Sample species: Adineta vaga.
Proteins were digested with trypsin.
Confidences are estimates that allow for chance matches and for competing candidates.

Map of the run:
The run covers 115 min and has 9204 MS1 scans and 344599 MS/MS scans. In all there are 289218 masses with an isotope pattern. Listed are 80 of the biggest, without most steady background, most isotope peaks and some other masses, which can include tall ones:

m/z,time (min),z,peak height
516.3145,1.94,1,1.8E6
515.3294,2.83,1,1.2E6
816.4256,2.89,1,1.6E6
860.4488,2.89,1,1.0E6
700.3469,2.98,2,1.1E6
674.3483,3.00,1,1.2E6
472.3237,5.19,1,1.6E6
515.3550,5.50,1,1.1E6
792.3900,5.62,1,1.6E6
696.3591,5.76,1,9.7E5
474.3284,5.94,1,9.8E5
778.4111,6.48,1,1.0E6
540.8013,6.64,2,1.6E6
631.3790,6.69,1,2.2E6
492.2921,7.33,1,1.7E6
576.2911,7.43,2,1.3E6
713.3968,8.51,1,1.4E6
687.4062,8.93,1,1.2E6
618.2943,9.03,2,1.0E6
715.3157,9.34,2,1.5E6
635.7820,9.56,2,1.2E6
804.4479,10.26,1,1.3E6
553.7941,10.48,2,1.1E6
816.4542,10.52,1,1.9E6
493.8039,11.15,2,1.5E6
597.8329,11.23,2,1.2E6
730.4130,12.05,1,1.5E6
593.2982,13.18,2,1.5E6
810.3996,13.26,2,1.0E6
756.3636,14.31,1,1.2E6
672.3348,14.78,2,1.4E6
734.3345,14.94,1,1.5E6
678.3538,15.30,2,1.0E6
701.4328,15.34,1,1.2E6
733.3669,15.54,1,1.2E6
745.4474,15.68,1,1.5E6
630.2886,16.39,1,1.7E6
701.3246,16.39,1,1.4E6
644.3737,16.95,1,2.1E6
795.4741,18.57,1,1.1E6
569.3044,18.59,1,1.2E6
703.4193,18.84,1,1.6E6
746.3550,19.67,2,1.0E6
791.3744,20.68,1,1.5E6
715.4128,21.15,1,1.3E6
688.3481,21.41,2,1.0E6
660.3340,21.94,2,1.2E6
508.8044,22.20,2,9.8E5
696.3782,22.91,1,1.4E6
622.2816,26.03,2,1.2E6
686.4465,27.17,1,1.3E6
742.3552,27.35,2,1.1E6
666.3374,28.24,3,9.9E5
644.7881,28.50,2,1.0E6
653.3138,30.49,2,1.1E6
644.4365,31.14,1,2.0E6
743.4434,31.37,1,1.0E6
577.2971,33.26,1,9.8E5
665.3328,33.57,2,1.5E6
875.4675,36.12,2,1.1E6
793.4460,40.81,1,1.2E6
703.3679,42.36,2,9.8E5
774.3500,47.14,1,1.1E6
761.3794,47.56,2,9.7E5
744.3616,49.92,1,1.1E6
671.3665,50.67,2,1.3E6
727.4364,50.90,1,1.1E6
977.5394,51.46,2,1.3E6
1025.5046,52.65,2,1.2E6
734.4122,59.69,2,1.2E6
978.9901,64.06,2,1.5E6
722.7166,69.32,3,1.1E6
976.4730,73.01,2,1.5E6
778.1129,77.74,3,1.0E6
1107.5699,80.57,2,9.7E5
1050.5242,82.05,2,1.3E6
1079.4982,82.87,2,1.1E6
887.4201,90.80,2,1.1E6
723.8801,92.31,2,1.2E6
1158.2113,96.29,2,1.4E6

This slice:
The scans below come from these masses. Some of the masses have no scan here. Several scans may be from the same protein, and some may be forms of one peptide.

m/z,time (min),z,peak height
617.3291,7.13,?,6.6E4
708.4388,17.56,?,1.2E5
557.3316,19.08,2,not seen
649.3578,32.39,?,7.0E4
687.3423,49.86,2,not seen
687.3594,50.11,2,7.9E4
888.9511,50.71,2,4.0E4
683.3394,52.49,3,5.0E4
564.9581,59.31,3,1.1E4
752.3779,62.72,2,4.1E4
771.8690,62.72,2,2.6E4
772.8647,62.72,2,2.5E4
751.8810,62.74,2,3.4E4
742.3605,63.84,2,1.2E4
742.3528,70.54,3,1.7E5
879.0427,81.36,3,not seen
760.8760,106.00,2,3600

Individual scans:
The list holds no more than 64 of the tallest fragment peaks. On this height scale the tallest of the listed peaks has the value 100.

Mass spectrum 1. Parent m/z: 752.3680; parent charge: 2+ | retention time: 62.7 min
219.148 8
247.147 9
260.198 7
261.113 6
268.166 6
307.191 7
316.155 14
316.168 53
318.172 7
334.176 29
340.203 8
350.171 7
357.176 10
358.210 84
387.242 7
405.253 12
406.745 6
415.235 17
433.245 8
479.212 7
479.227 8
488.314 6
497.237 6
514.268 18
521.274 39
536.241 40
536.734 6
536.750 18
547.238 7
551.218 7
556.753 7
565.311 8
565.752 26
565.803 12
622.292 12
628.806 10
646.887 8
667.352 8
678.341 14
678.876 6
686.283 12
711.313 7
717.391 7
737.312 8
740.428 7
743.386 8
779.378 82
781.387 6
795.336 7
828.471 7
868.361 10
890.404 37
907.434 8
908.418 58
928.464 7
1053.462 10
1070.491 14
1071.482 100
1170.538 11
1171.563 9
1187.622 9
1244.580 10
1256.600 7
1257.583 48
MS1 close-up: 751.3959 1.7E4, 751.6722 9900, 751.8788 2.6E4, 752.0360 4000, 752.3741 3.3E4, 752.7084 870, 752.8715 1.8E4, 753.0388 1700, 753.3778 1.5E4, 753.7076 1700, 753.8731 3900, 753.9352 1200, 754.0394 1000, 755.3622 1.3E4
Peak labels: 358.210 -> y4+, 521.274 -> y5+ +Y, 779.378 -> y7+ +Q(-nh3)F, 908.418 -> y8+ +E, 1071.482 -> y9+ +Y, 536.241 -> y9++, 1170.538 -> y10+ +V, 1257.583 -> y11+ +S, 247.147 -> b2+ +FV, 334.176 -> b3+ +S, 433.245 -> b4+ +V, 890.404 -> y8-H2O+, 1053.462 -> y9-H2O+, 316.168 -> b3-H2O+, 415.235 -> b4-H2O+, 219.148 -> a2+, 405.253 -> a4+, 350.171 -> internal SVY, 479.212 -> internal SVYE, 551.218 -> internal YEQ(-nh3)F
Best candidate: FVSVYEQ(-nh3)FYPGGK (more likely than not, 75%)

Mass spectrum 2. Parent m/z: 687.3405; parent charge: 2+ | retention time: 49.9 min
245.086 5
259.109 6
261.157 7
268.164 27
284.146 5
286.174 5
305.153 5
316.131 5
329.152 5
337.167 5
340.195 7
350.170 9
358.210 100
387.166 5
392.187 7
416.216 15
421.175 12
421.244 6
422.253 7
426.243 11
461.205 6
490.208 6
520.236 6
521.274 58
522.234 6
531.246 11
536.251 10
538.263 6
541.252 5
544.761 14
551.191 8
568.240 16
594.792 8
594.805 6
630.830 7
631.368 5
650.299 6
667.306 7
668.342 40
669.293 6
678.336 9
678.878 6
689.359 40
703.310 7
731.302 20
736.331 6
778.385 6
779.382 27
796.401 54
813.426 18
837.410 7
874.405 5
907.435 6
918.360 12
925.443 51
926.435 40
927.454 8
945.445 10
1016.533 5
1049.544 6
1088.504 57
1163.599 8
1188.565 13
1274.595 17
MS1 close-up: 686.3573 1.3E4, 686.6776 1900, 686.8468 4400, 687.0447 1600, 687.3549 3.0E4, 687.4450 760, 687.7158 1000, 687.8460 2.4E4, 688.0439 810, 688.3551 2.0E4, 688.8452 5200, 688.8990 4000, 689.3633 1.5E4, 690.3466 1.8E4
Peak labels: 261.157 -> y3+ +GGK, 358.210 -> y4+ +P, 521.274 -> y5+ +Y, 668.342 -> y6+ +F, 796.401 -> y7+ +Q, 925.443 -> y8+ +E, 1088.504 -> y9+ +Y, 544.761 -> y9++, 1274.595 -> y11+ +SV, 286.174 -> b3+ +VSV, 779.382 -> y7-NH3+, 907.435 -> y8-H2O+, 268.164 -> b3-H2O+, 678.336 -> parent-H2O++, 350.170 -> internal SVY, 421.175 -> internal YEQ, 536.251 -> internal QFYP, 568.240 -> internal YEQF
Best candidate: VSVYEQFYPGGK (almost certain, 99%)

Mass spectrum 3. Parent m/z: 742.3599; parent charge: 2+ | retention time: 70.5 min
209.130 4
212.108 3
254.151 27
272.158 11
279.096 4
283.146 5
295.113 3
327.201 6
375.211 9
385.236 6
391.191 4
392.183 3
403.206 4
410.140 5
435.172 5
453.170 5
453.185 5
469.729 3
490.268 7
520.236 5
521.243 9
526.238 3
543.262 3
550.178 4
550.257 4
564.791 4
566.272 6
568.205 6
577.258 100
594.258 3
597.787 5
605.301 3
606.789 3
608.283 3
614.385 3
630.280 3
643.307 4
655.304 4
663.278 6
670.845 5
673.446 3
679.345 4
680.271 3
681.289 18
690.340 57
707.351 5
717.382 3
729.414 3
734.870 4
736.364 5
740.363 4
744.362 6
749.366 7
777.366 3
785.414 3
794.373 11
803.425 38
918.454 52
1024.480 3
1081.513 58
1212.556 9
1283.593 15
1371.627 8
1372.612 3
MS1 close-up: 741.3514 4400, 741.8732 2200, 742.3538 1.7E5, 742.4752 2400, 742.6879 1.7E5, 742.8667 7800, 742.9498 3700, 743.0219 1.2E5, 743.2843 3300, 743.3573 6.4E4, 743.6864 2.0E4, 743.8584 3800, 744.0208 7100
Peak labels: 391.191 -> y3+ +TDR, 520.236 -> y4+ +E, 577.258 -> y5+ +G, 690.340 -> y6+ +I, 803.425 -> y7+ +L, 918.454 -> y8+ +D, 1081.513 -> y9+ +Y, 1212.556 -> y10+ +M, 606.789 -> y10++, 1283.593 -> y11+ +A, 272.158 -> b3+ +ISA, 403.206 -> b4+ +M, 566.272 -> b5+ +Y, 681.289 -> b6+ +D, 794.373 -> b7+ +L, 785.414 -> y7-H2O+, 597.787 -> y10-H2O++, 254.151 -> b3-H2O+, 663.278 -> b6-H2O+, 279.096 -> internal YD, 295.113 -> internal MY, 392.183 -> internal YDL, 410.140 -> internal MYD
Best candidate: ISAMYDLIGETDR (more likely than not, 70%); alternatively ISAMYDLLGETDR (less likely, 30%)

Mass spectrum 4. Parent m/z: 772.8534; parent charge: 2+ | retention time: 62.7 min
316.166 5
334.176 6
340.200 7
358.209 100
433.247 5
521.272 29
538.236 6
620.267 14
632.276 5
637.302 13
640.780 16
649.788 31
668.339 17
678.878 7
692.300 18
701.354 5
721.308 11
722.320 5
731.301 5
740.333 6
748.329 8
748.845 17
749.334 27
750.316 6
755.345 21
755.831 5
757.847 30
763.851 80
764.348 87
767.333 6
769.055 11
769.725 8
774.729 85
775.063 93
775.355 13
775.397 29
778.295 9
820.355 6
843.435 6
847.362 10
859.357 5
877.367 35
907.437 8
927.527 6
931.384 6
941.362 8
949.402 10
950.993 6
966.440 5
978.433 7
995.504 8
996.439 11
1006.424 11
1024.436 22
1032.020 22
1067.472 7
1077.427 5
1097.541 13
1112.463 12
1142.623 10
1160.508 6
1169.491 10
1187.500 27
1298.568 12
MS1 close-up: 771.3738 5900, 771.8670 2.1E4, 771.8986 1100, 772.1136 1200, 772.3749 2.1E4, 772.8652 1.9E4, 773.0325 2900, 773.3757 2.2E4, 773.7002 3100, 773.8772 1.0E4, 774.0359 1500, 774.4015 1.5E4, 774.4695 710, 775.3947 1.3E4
Compared with scan 2, the neutral mass is about 171.03 Da heavier. The peaks in common include that scan's y4+, y5+ and y6+.
Peak labels: 358.209 -> y4+, 521.272 -> y5+ +Y, 668.339 -> y6+ +F, 949.402 -> y8+ +E(al)Q, 1112.463 -> y9+ +Y, 1298.568 -> y11+ +SV, 649.788 -> y11++, 334.176 -> b3+ +FVS, 433.247 -> b4+ +V, 877.367 -> b7+ +YE(al)Q, 1024.436 -> b8+ +F, 1187.500 -> b9+ +Y, 340.200 -> y4-H2O+, 931.384 -> y8-H2O+, 640.780 -> y11-H2O++, 316.166 -> b3-H2O+, 731.301 -> b6-H2O+, 859.357 -> b7-H2O+, 1006.424 -> b8-H2O+, 1169.491 -> b9-H2O+, 996.439 -> a8+, 763.851 -> parent-H2O++, 764.348 -> parent-NH3++
Best candidate: FVSVYEQFYPGGK plus an aluminium ion in place of three protons (+23.958 Da), site not determined (highly likely, 90%)

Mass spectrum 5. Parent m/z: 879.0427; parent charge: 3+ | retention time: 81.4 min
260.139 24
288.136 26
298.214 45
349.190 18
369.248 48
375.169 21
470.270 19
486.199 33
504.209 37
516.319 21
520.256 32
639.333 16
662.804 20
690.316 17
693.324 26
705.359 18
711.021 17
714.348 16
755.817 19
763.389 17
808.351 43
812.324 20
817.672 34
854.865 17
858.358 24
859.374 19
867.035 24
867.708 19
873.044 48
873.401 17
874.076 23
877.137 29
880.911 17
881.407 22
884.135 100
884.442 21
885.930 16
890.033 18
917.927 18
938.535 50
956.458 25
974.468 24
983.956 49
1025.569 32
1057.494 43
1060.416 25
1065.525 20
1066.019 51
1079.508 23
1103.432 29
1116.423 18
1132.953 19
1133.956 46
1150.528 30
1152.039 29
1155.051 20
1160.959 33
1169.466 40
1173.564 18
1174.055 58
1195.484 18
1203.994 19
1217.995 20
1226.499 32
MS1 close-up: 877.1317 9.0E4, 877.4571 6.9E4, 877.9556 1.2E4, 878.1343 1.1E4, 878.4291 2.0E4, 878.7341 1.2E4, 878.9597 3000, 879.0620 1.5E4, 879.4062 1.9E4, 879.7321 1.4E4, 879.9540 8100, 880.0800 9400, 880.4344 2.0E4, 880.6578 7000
Peak labels: 349.190 -> y3+ +MAK, 693.324 -> y6+ +TNE, 808.351 -> y7+ +D, 1079.508 -> y10+ +GTI, 1060.416 -> y18++, 1133.956 -> y19++ +F, 1169.466 -> y20++ +A, 817.672 -> y21+++ +L, 298.214 -> b3+ +LAL, 369.248 -> b4+ +A, 516.319 -> b5+ +F, 1160.959 -> y20-NH3++, 873.044 -> parent-H2O+++
Best candidate: LALAFDMYDYNNSGTIDTNEMAK plus a potassium ion in place of a proton (+37.956 Da), site not determined (about even, 40%)

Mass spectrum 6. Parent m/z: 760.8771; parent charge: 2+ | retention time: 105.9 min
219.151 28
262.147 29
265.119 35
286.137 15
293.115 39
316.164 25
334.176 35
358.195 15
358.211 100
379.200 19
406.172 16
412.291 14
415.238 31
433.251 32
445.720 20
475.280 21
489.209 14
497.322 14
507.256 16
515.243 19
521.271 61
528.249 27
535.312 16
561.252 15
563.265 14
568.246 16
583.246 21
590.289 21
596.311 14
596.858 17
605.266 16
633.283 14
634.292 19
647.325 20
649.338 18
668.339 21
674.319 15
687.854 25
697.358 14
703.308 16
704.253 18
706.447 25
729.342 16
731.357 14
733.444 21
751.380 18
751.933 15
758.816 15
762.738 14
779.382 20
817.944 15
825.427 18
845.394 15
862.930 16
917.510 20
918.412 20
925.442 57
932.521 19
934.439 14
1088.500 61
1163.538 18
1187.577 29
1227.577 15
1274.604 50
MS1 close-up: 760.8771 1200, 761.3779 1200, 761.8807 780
Against scan 4, the neutral mass is about 23.95 Da lighter. Recurring here: scan 4's b3+, b4+, y4+, y5+ and y6+. Shifted by that mass: scan 4's b9+ to 1163.538, y8+ to 925.442, y9+ to 1088.500, y11+ to 1274.604.
Peak labels: 358.211 -> y4+, 521.271 -> y5+ +Y, 668.339 -> y6+ +F, 925.442 -> y8+ +EQ, 1088.500 -> y9+ +Y, 1187.577 -> y10+ +V, 1274.604 -> y11+ +S, 334.176 -> b3+ +FVS, 433.251 -> b4+ +V, 596.311 -> b5+ +Y, 1163.538 -> b9+, 779.382 -> y7-NH3+, 316.164 -> b3-H2O+, 415.238 -> b4-H2O+, 219.151 -> a2+
Best candidate: FVSVYEQFYPGGK (almost certain, 99%)

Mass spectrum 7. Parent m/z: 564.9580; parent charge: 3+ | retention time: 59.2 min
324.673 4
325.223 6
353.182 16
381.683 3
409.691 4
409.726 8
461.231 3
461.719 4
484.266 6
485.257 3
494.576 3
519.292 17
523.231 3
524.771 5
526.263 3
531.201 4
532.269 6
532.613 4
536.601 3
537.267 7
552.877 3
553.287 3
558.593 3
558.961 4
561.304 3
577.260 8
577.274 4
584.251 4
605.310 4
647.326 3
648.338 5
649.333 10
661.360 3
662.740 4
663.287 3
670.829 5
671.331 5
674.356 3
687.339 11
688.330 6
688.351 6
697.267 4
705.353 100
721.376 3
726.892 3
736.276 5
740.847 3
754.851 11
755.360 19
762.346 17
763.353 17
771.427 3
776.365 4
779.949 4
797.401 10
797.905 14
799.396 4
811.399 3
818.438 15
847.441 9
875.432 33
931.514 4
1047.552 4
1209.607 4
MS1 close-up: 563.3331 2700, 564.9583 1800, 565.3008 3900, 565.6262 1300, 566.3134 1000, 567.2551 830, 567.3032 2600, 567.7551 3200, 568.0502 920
Peak labels: 519.292 -> y4+, 648.338 -> y5+ +E, 324.673 -> y5++, 705.353 -> y6+ +G, 353.182 -> y6++, 818.438 -> y7+ +I, 409.726 -> y7++, 931.514 -> y8+ +L, 1209.607 -> y10+ +YD, 605.310 -> y10++, 670.829 -> y11++ +M, 740.847 -> y13++ +S(-h2o)A, 797.401 -> y14++ +I, 484.266 -> b5+, 647.326 -> b6+ +Y, 762.346 -> b7+ +D, 875.432 -> b8+ +L, 687.339 -> y6-H2O+, 688.330 -> y6-NH3+, 847.441 -> a8+, 558.961 -> parent-H2O+++, 671.331 -> y11++ 13C, 797.905 -> y14++ 13C
Best candidate: VIS(-h2o)AMYDLIGETDRK (highly likely, 85%)

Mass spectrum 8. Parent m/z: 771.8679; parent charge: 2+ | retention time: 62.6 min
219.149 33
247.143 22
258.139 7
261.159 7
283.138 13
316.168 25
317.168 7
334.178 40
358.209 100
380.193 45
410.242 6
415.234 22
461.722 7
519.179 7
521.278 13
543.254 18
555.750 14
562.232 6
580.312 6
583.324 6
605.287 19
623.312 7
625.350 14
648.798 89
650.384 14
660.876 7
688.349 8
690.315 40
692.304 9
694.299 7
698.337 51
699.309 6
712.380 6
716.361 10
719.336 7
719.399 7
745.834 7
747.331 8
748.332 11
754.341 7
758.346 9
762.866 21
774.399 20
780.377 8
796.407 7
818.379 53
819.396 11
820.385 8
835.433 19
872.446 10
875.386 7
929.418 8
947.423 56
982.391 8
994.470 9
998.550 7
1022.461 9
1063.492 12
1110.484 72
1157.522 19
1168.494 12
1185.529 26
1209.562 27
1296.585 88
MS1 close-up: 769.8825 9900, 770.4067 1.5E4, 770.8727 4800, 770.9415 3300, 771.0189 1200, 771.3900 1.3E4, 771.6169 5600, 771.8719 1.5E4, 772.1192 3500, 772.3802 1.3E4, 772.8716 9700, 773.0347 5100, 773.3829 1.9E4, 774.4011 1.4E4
Against scan 6, this peptide measures about 21.98 Da heavier. The peaks in common include scan 6's b3+, y4+ and y5+. Moved by the same mass: scan 6's b9+ to 1185.529, y8+ to 947.423, y9+ to 1110.484, y10+ to 1209.562, y11+ to 1296.585.
Peak labels: 261.159 -> y3+ +GGK, 358.209 -> y4+ +P, 521.278 -> y5+ +Y, 796.407 -> y7+ +QF, 947.423 -> y8+ +E(na), 1110.484 -> y9+ +Y, 555.750 -> y9++, 1209.562 -> y10+ +V, 605.287 -> y10++, 1296.585 -> y11+ +S, 648.798 -> y11++, 698.337 -> y12++ +V, 247.143 -> b2+ +FV, 334.178 -> b3+ +S, 747.331 -> b6+ +VYE(na), 875.386 -> b7+ +Q, 1022.461 -> b8+ +F, 1185.529 -> b9+ +Y, 929.418 -> y8-H2O+, 316.168 -> b3-H2O+, 415.234 -> b4-H2O+, 1168.494 -> b9-NH3+, 219.149 -> a2+, 719.336 -> a6+, 994.470 -> a8+, 762.866 -> parent-H2O++
Best candidate: FVSVYEQFYPGGK, carrying a sodium ion in place of a proton (+21.982 Da) at an undetermined site (highly likely, 90%)

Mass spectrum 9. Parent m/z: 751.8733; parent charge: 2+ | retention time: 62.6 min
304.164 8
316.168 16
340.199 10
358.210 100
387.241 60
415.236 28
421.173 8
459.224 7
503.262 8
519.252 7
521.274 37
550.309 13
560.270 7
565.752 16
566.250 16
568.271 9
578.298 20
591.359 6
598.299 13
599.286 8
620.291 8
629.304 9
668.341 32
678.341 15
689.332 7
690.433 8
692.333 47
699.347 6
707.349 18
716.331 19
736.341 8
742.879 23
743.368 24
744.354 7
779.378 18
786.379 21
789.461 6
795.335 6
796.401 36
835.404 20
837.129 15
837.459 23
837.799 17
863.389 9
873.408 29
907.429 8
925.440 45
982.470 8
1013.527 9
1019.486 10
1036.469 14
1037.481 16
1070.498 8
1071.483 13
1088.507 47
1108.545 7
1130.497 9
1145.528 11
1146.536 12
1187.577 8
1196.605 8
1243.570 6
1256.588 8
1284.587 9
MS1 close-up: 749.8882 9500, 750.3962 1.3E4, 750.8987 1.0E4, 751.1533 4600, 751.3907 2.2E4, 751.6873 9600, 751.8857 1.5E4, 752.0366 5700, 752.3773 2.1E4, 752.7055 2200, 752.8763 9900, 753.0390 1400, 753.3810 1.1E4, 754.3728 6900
Compared with scan 6, the neutral mass is about 18.01 Da lighter. Recurring here: that scan's y4+, y5+, y6+, y8+, y9+ and y10+. Moved by the same mass: scan 6's b3+ to 316.168, b4+ to 415.236, b5+ to 578.298, b9+ to 1145.528, y11+ to 1256.588.
Peak labels: 358.210 -> y4+, 521.274 -> y5+ +Y, 668.341 -> y6+ +F, 796.401 -> y7+ +Q, 925.440 -> y8+ +E, 1088.507 -> y9+ +Y, 1187.577 -> y10+ +V, 1256.588 -> y11+ +S(-h2o), 678.341 -> y12++ +V, 316.168 -> b3+ +FVS(-h2o), 415.236 -> b4+ +V, 578.298 -> b5+ +Y, 707.349 -> b6+ +E, 835.404 -> b7+ +Q, 982.470 -> b8+ +F, 1145.528 -> b9+ +Y, 340.199 -> y4-H2O+, 779.378 -> y7-NH3+, 907.429 -> y8-H2O+, 1070.498 -> y9-H2O+, 1071.483 -> y9-NH3+, 620.291 -> y11-NH3++, 689.332 -> b6-H2O+, 387.241 -> a4+, 743.368 -> parent-NH3++, 421.173 -> internal YEQ, 1146.536 -> b9+ 13C
Best candidate: FVS(-h2o)VYEQFYPGGK (highly likely, 90%)

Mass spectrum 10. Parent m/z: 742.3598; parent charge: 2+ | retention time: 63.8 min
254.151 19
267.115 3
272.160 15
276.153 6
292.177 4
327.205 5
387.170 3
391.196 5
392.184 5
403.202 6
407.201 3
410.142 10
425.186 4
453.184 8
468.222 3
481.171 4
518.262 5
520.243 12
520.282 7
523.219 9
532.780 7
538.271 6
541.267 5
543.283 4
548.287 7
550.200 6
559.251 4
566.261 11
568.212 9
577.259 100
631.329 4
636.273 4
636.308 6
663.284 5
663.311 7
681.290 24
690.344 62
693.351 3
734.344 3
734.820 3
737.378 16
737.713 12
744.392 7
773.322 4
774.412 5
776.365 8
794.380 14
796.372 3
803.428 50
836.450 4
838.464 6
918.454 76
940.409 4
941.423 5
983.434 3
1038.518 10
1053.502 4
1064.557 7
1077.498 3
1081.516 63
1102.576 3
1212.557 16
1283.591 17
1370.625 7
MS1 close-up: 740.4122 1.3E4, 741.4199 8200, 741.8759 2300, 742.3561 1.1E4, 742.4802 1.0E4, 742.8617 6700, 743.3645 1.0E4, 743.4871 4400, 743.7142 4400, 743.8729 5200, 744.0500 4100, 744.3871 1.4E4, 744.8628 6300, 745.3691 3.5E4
Peak labels: 391.196 -> y3+ +TDR, 520.243 -> y4+ +E, 577.259 -> y5+ +G, 690.344 -> y6+ +I, 803.428 -> y7+ +L, 918.454 -> y8+ +D, 1081.516 -> y9+ +Y, 541.267 -> y9++, 1212.557 -> y10+ +M, 1283.591 -> y11+ +A, 1370.625 -> y12+ +S, 272.160 -> b3+ +ISA, 403.202 -> b4+ +M, 566.261 -> b5+ +Y, 681.290 -> b6+ +D, 794.380 -> b7+ +L, 559.251 -> y5-H2O+, 254.151 -> b3-H2O+, 663.284 -> b6-H2O+, 776.365 -> b7-H2O+, 538.271 -> a5+, 392.184 -> internal YDL, 453.184 -> internal SAMY
Best candidate: ISAMYDLIGETDR (more likely than not, 70%); alternatively ISAMYDLLGETDR (less likely, 30%)

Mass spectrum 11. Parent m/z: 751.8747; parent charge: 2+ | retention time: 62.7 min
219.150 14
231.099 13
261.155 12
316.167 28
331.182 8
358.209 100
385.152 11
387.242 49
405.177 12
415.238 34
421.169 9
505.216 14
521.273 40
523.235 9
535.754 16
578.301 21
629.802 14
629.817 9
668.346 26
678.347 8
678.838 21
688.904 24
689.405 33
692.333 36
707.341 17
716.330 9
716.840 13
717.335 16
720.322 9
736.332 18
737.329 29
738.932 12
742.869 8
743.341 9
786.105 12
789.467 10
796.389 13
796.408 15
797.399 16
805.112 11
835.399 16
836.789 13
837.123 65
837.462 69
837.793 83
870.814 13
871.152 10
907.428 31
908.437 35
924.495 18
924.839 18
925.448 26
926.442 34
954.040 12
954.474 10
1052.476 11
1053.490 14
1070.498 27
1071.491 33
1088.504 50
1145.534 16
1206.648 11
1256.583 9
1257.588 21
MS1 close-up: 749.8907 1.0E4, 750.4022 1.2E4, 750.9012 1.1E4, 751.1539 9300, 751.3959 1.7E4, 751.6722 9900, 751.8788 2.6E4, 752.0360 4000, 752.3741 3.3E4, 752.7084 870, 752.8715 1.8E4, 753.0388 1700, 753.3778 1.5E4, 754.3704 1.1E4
The same precursor as scan 9 and at about the same time. Recurring here: scan 9's y4+, y5+, y6+, y7+, y8+, y9+, y11+ and y12++.
Peak labels: 261.155 -> y3+ +GGK, 358.209 -> y4+ +P, 521.273 -> y5+ +Y, 668.346 -> y6+ +F, 796.408 -> y7+ +Q, 925.448 -> y8+ +E, 1088.504 -> y9+ +Y, 1256.583 -> y11+ +S(-h2o)V, 678.347 -> y12++ +V, 316.167 -> b3+ +FVS(-h2o), 415.238 -> b4+ +V, 578.301 -> b5+ +Y, 707.341 -> b6+ +E, 835.399 -> b7+ +Q, 1145.534 -> b9+ +FY, 907.428 -> y8-H2O+, 1070.498 -> y9-H2O+, 1071.491 -> y9-NH3+, 535.754 -> y9-H2O++, 219.150 -> a2+, 387.242 -> a4+, 742.869 -> parent-H2O++, 743.341 -> parent-NH3++, 405.177 -> internal EQF, 908.437 -> y8-H2O+ 13C
Best candidate: FVS(-h2o)VYEQFYPGGK (more likely than not, 80%)

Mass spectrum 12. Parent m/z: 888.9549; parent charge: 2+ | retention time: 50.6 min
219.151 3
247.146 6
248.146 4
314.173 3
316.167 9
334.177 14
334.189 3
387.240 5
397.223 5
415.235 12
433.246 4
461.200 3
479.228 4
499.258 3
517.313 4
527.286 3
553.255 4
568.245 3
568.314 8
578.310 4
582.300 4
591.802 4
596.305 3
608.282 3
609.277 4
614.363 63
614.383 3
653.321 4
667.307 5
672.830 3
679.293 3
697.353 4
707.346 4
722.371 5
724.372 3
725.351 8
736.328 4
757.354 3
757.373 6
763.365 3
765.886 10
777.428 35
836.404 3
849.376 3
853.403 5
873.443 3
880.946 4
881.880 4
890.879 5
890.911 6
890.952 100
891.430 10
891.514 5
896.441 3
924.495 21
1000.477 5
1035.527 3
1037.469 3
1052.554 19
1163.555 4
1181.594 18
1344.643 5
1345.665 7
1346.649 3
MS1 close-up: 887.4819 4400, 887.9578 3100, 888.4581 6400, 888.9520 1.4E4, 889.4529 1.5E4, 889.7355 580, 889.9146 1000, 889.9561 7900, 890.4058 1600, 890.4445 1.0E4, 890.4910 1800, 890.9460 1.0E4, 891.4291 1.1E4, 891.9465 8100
Relative to scan 6, the neutral mass is about 256.16 Da heavier. Shared peaks include scan 6's b3+, b4+, b5+ and b9+. Shifted by that mass: scan 6's y4+ to 614.363 (y6+ here), y5+ to 777.428 (y7+ here), y6+ to 924.495 (y8+ here), y8+ to 1181.594 (y10+ here), y9+ to 1344.643 (y11+ here).
Peak labels: 517.313 -> y5+, 614.363 -> y6+ +P, 777.428 -> y7+ +Y, 924.495 -> y8+ +F, 1052.554 -> y9+ +Q, 1181.594 -> y10+ +E, 1344.643 -> y11+ +Y, 672.830 -> y11++, 722.371 -> y12++ +V, 765.886 -> y13++ +S, 247.146 -> b2+ +FV, 334.177 -> b3+ +S, 433.246 -> b4+ +V, 596.305 -> b5+ +Y, 725.351 -> b6+ +E, 853.403 -> b7+ +Q, 1000.477 -> b8+ +F, 1163.555 -> b9+ +Y, 1035.527 -> y9-NH3+, 582.300 -> y10-H2O++, 757.373 -> y13-NH3++, 316.167 -> b3-H2O+, 415.235 -> b4-H2O+, 707.346 -> b6-H2O+, 219.151 -> a2+, 568.314 -> a5+, 697.353 -> a6+, 397.223 -> internal PGGK(cam), 568.245 -> internal YEQF
Best candidate: FVSVYEQFYPGGK(cam)AK (more likely than not, 65%)

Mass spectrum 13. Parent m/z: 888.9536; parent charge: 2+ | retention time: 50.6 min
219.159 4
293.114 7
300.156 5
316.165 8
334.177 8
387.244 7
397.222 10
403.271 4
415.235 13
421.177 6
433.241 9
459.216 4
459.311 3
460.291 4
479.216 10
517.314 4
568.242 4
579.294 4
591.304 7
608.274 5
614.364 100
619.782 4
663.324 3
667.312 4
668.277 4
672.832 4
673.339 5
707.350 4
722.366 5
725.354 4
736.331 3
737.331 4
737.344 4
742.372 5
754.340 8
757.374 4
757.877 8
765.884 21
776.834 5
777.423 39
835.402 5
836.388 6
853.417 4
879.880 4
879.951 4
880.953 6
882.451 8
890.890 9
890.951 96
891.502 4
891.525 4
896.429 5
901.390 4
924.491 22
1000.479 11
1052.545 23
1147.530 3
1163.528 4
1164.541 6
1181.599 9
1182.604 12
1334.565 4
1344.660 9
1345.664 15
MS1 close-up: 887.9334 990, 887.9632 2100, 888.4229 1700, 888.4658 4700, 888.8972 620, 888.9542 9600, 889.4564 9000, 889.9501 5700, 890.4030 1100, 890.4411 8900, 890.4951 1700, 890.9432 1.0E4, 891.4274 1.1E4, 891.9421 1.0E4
Against scan 6, the neutral mass is about 256.15 Da heavier. Shared peaks include scan 6's b3+, b4+ and b9+. Shifted by that mass: scan 6's y4+ to 614.364 (y6+ here), y5+ to 777.423 (y7+ here), y6+ to 924.491 (y8+ here), y8+ to 1181.599 (y10+ here), y9+ to 1344.660 (y11+ here).
Peak labels: 403.271 -> y3+ +K(cam)AK, 460.291 -> y4+ +G, 517.314 -> y5+ +G, 614.364 -> y6+ +P, 777.423 -> y7+ +Y, 924.491 -> y8+ +F, 1052.545 -> y9+ +Q, 1181.599 -> y10+ +E, 591.304 -> y10++, 1344.660 -> y11+ +Y, 672.832 -> y11++, 722.366 -> y12++ +V, 765.884 -> y13++ +S, 334.177 -> b3+ +FVS, 433.241 -> b4+ +V, 725.354 -> b6+ +YE, 853.417 -> b7+ +Q, 1000.479 -> b8+ +F, 1163.528 -> b9+ +Y, 757.374 -> y13-NH3++, 316.165 -> b3-H2O+, 415.235 -> b4-H2O+, 707.350 -> b6-H2O+, 835.402 -> b7-H2O+, 836.388 -> b7-NH3+, 879.951 -> parent-H2O++, 293.114 -> internal YE, 397.222 -> internal PGGK(cam), 479.216 -> internal SVYE, 568.242 -> internal YEQF, 673.339 -> y11++ 13C, 1182.604 -> y10+ 13C
Best candidate: FVSVYEQFYPGGK(cam)AK (more likely than not, 70%)

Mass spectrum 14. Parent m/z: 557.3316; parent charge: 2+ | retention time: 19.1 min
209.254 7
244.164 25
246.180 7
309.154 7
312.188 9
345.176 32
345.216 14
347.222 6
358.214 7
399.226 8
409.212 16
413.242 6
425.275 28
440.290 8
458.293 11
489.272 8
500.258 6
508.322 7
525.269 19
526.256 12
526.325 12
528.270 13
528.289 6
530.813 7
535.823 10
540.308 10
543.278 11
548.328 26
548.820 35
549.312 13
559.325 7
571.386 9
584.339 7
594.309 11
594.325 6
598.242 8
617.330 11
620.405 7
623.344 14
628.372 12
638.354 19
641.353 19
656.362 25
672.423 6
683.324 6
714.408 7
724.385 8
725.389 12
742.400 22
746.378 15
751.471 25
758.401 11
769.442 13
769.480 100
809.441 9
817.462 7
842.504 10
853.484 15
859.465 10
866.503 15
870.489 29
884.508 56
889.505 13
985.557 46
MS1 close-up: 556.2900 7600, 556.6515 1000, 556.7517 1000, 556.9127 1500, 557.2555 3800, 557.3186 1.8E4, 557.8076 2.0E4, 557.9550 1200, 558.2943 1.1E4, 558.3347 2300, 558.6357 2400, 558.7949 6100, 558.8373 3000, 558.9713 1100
Peak labels: 244.164 -> y2+ +PK, 345.216 -> y3+ +T, 458.293 -> y4+ +L, 571.386 -> y5+ +I, 672.423 -> y6+ +T, 769.480 -> y7+ +P, 884.508 -> y8+ +D, 985.557 -> y9+ +T, 345.176 -> b3+ +KTD, 543.278 -> b5+ +PT, 656.362 -> b6+ +I, 769.442 -> b7+ +L, 870.489 -> b8+ +T, 440.290 -> y4-H2O+, 751.471 -> y7-H2O+, 866.503 -> y8-H2O+, 525.269 -> b5-H2O+, 526.256 -> b5-NH3+, 638.354 -> b6-H2O+, 548.328 -> parent-H2O++, 548.820 -> parent-NH3++, 425.275 -> internal PTIL, 526.325 -> internal PTILT
Best candidate: KTDPTILTPK (almost certain, 99%)

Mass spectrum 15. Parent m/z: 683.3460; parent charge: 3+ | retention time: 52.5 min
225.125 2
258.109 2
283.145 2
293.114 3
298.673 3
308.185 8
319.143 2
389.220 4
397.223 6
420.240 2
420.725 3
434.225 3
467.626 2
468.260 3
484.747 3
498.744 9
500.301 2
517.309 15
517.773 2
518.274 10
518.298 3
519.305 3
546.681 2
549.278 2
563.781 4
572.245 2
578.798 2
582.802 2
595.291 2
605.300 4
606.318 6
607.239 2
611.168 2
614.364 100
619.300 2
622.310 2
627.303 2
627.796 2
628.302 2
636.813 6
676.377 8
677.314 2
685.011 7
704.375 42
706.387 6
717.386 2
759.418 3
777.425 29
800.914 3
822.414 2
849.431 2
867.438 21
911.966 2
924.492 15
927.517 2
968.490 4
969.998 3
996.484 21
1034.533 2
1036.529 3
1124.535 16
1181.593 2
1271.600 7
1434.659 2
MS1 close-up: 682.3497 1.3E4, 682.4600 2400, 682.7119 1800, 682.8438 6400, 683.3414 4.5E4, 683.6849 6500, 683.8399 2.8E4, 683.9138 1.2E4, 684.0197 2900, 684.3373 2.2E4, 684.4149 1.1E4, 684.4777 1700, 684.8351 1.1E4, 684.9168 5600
Peak labels: 517.309 -> y5+, 614.364 -> y6+ +P, 777.425 -> y7+ +Y, 389.220 -> y7++, 924.492 -> y8+ +F, 1181.593 -> y10+ +EQ, 518.274 -> b4+, 605.300 -> b5+ +S, 704.375 -> b6+ +V, 867.438 -> b7+ +Y, 434.225 -> b7++, 996.484 -> b8+ +E, 498.744 -> b8++, 1124.535 -> b9+ +Q, 1271.600 -> b10+ +F, 1434.659 -> b11+ +Y, 849.431 -> b7-H2O+, 627.303 -> b10-H2O++, 627.796 -> b10-NH3++, 676.377 -> a6+, 968.490 -> a8+, 258.109 -> internal EQ, 293.114 -> internal YE, 468.260 -> internal PGGK(cam)A, 628.302 -> b10-NH3++ 13C
Best candidate: DRFVSVYEQFYPGGK(cam)AK (more likely than not, 65%); alternatively DRFVSVYEQFYPGGKAK(cam) (less likely, 5%)

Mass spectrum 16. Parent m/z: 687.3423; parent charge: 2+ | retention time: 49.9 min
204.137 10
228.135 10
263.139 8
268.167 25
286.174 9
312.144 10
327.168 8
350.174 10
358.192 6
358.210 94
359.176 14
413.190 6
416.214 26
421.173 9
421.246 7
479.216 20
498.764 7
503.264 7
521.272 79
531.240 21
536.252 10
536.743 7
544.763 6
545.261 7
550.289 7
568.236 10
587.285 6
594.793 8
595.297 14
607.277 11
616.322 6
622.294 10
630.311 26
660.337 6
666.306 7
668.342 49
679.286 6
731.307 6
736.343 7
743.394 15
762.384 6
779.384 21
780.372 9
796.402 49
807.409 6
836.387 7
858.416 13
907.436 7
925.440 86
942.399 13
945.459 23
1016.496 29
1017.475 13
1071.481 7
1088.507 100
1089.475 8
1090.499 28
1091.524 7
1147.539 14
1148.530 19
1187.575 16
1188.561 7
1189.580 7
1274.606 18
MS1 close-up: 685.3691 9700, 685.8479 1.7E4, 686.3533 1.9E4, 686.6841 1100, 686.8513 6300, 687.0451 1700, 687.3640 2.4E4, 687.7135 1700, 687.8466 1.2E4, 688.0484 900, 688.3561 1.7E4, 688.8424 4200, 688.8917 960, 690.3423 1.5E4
Same precursor as scan 2 and at about the same time. Recurring here: scan 2's y4+, y5+, y6+, y7+, y8+, y9+, y9++ and y11+.
Peak labels: 204.137 -> y2+ +GK, 358.210 -> y4+ +PG, 521.272 -> y5+ +Y, 668.342 -> y6+ +F, 796.402 -> y7+ +Q, 925.440 -> y8+ +E, 1088.507 -> y9+ +Y, 544.763 -> y9++, 1187.575 -> y10+ +V, 1274.606 -> y11+ +S, 286.174 -> b3+ +VSV, 779.384 -> y7-NH3+, 907.436 -> y8-H2O+, 1071.481 -> y9-NH3+, 536.252 -> y9-NH3++, 268.167 -> b3-H2O+, 836.387 -> b7-NH3+, 263.139 -> internal VY, 350.174 -> internal SVY, 421.173 -> internal YEQ, 479.216 -> internal SVYE, 545.261 -> y9++ 13C
Best candidate: VSVYEQFYPGGK (almost certain, 99%)

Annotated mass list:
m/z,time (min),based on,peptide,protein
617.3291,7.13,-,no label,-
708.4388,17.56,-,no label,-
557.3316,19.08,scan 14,KTDPTILTPK,a variant or close relative of EF-hand domain-containing protein (A0A813V7W7)
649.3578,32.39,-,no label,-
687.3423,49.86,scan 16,VSVYEQFYPGGK,a variant or close relative of EF-hand domain-containing protein (A0A813V7W7)
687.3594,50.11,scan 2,VSVYEQFYPGGK,a variant or close relative of EF-hand domain-containing protein (A0A813V7W7)
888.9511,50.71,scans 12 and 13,FVSVYEQFYPGGK(cam)AK (uncertain),"a variant or close relative of EF-hand domain-containing protein (A0A813V7W7), if the peptide is right"
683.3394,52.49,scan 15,DRFVSVYEQFYPGGK(cam)AK (uncertain),"a variant or close relative of EF-hand domain-containing protein (A0A813V7W7), if the peptide is right"
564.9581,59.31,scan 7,VIS(-h2o)AMYDLIGETDRK,a variant or close relative of EF-hand domain-containing protein (A0A813V7W7)
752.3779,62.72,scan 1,FVSVYEQ(-nh3)FYPGGK (uncertain),"a variant or close relative of EF-hand domain-containing protein (A0A813V7W7), if the peptide is right"
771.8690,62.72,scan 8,FVSVYEQFYPGGK with a sodium ion in place of a proton (+21.982 Da); the site is not settled,a variant or close relative of EF-hand domain-containing protein (A0A813V7W7)
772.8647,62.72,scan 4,FVSVYEQFYPGGK with an aluminium ion in place of three protons (+23.958 Da); the site is not settled,a variant or close relative of EF-hand domain-containing protein (A0A813V7W7)
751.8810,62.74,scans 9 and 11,FVS(-h2o)VYEQFYPGGK,a variant or close relative of EF-hand domain-containing protein (A0A813V7W7)
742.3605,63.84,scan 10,ISAMYDLIGETDR (I or L uncertain),a variant or close relative of EF-hand domain-containing protein (A0A813V7W7)
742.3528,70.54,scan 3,ISAMYDLIGETDR (I or L uncertain),a variant or close relative of EF-hand domain-containing protein (A0A813V7W7)
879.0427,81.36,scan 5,LALAFDMYDYNNSGTIDTNEMAK + a potassium ion in place of a proton (+37.956 Da) (site open) (only a guess),"a variant or close relative of EF-hand domain-containing protein (A0A813V7W7), if the peptide is right"
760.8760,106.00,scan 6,FVSVYEQFYPGGK,a variant or close relative of EF-hand domain-containing protein (A0A813V7W7)

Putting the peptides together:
- Scans 2, 3, 4, 6, 7, 8, 9, 10, 14 and 16: 5 peptides of EF-hand domain-containing protein (EDS130_LOCUS6691, A0A813V7W7, Adineta ricciae) or of its close relatives. Scans 1, 5, 11, 12, 13 and 15 may belong here too.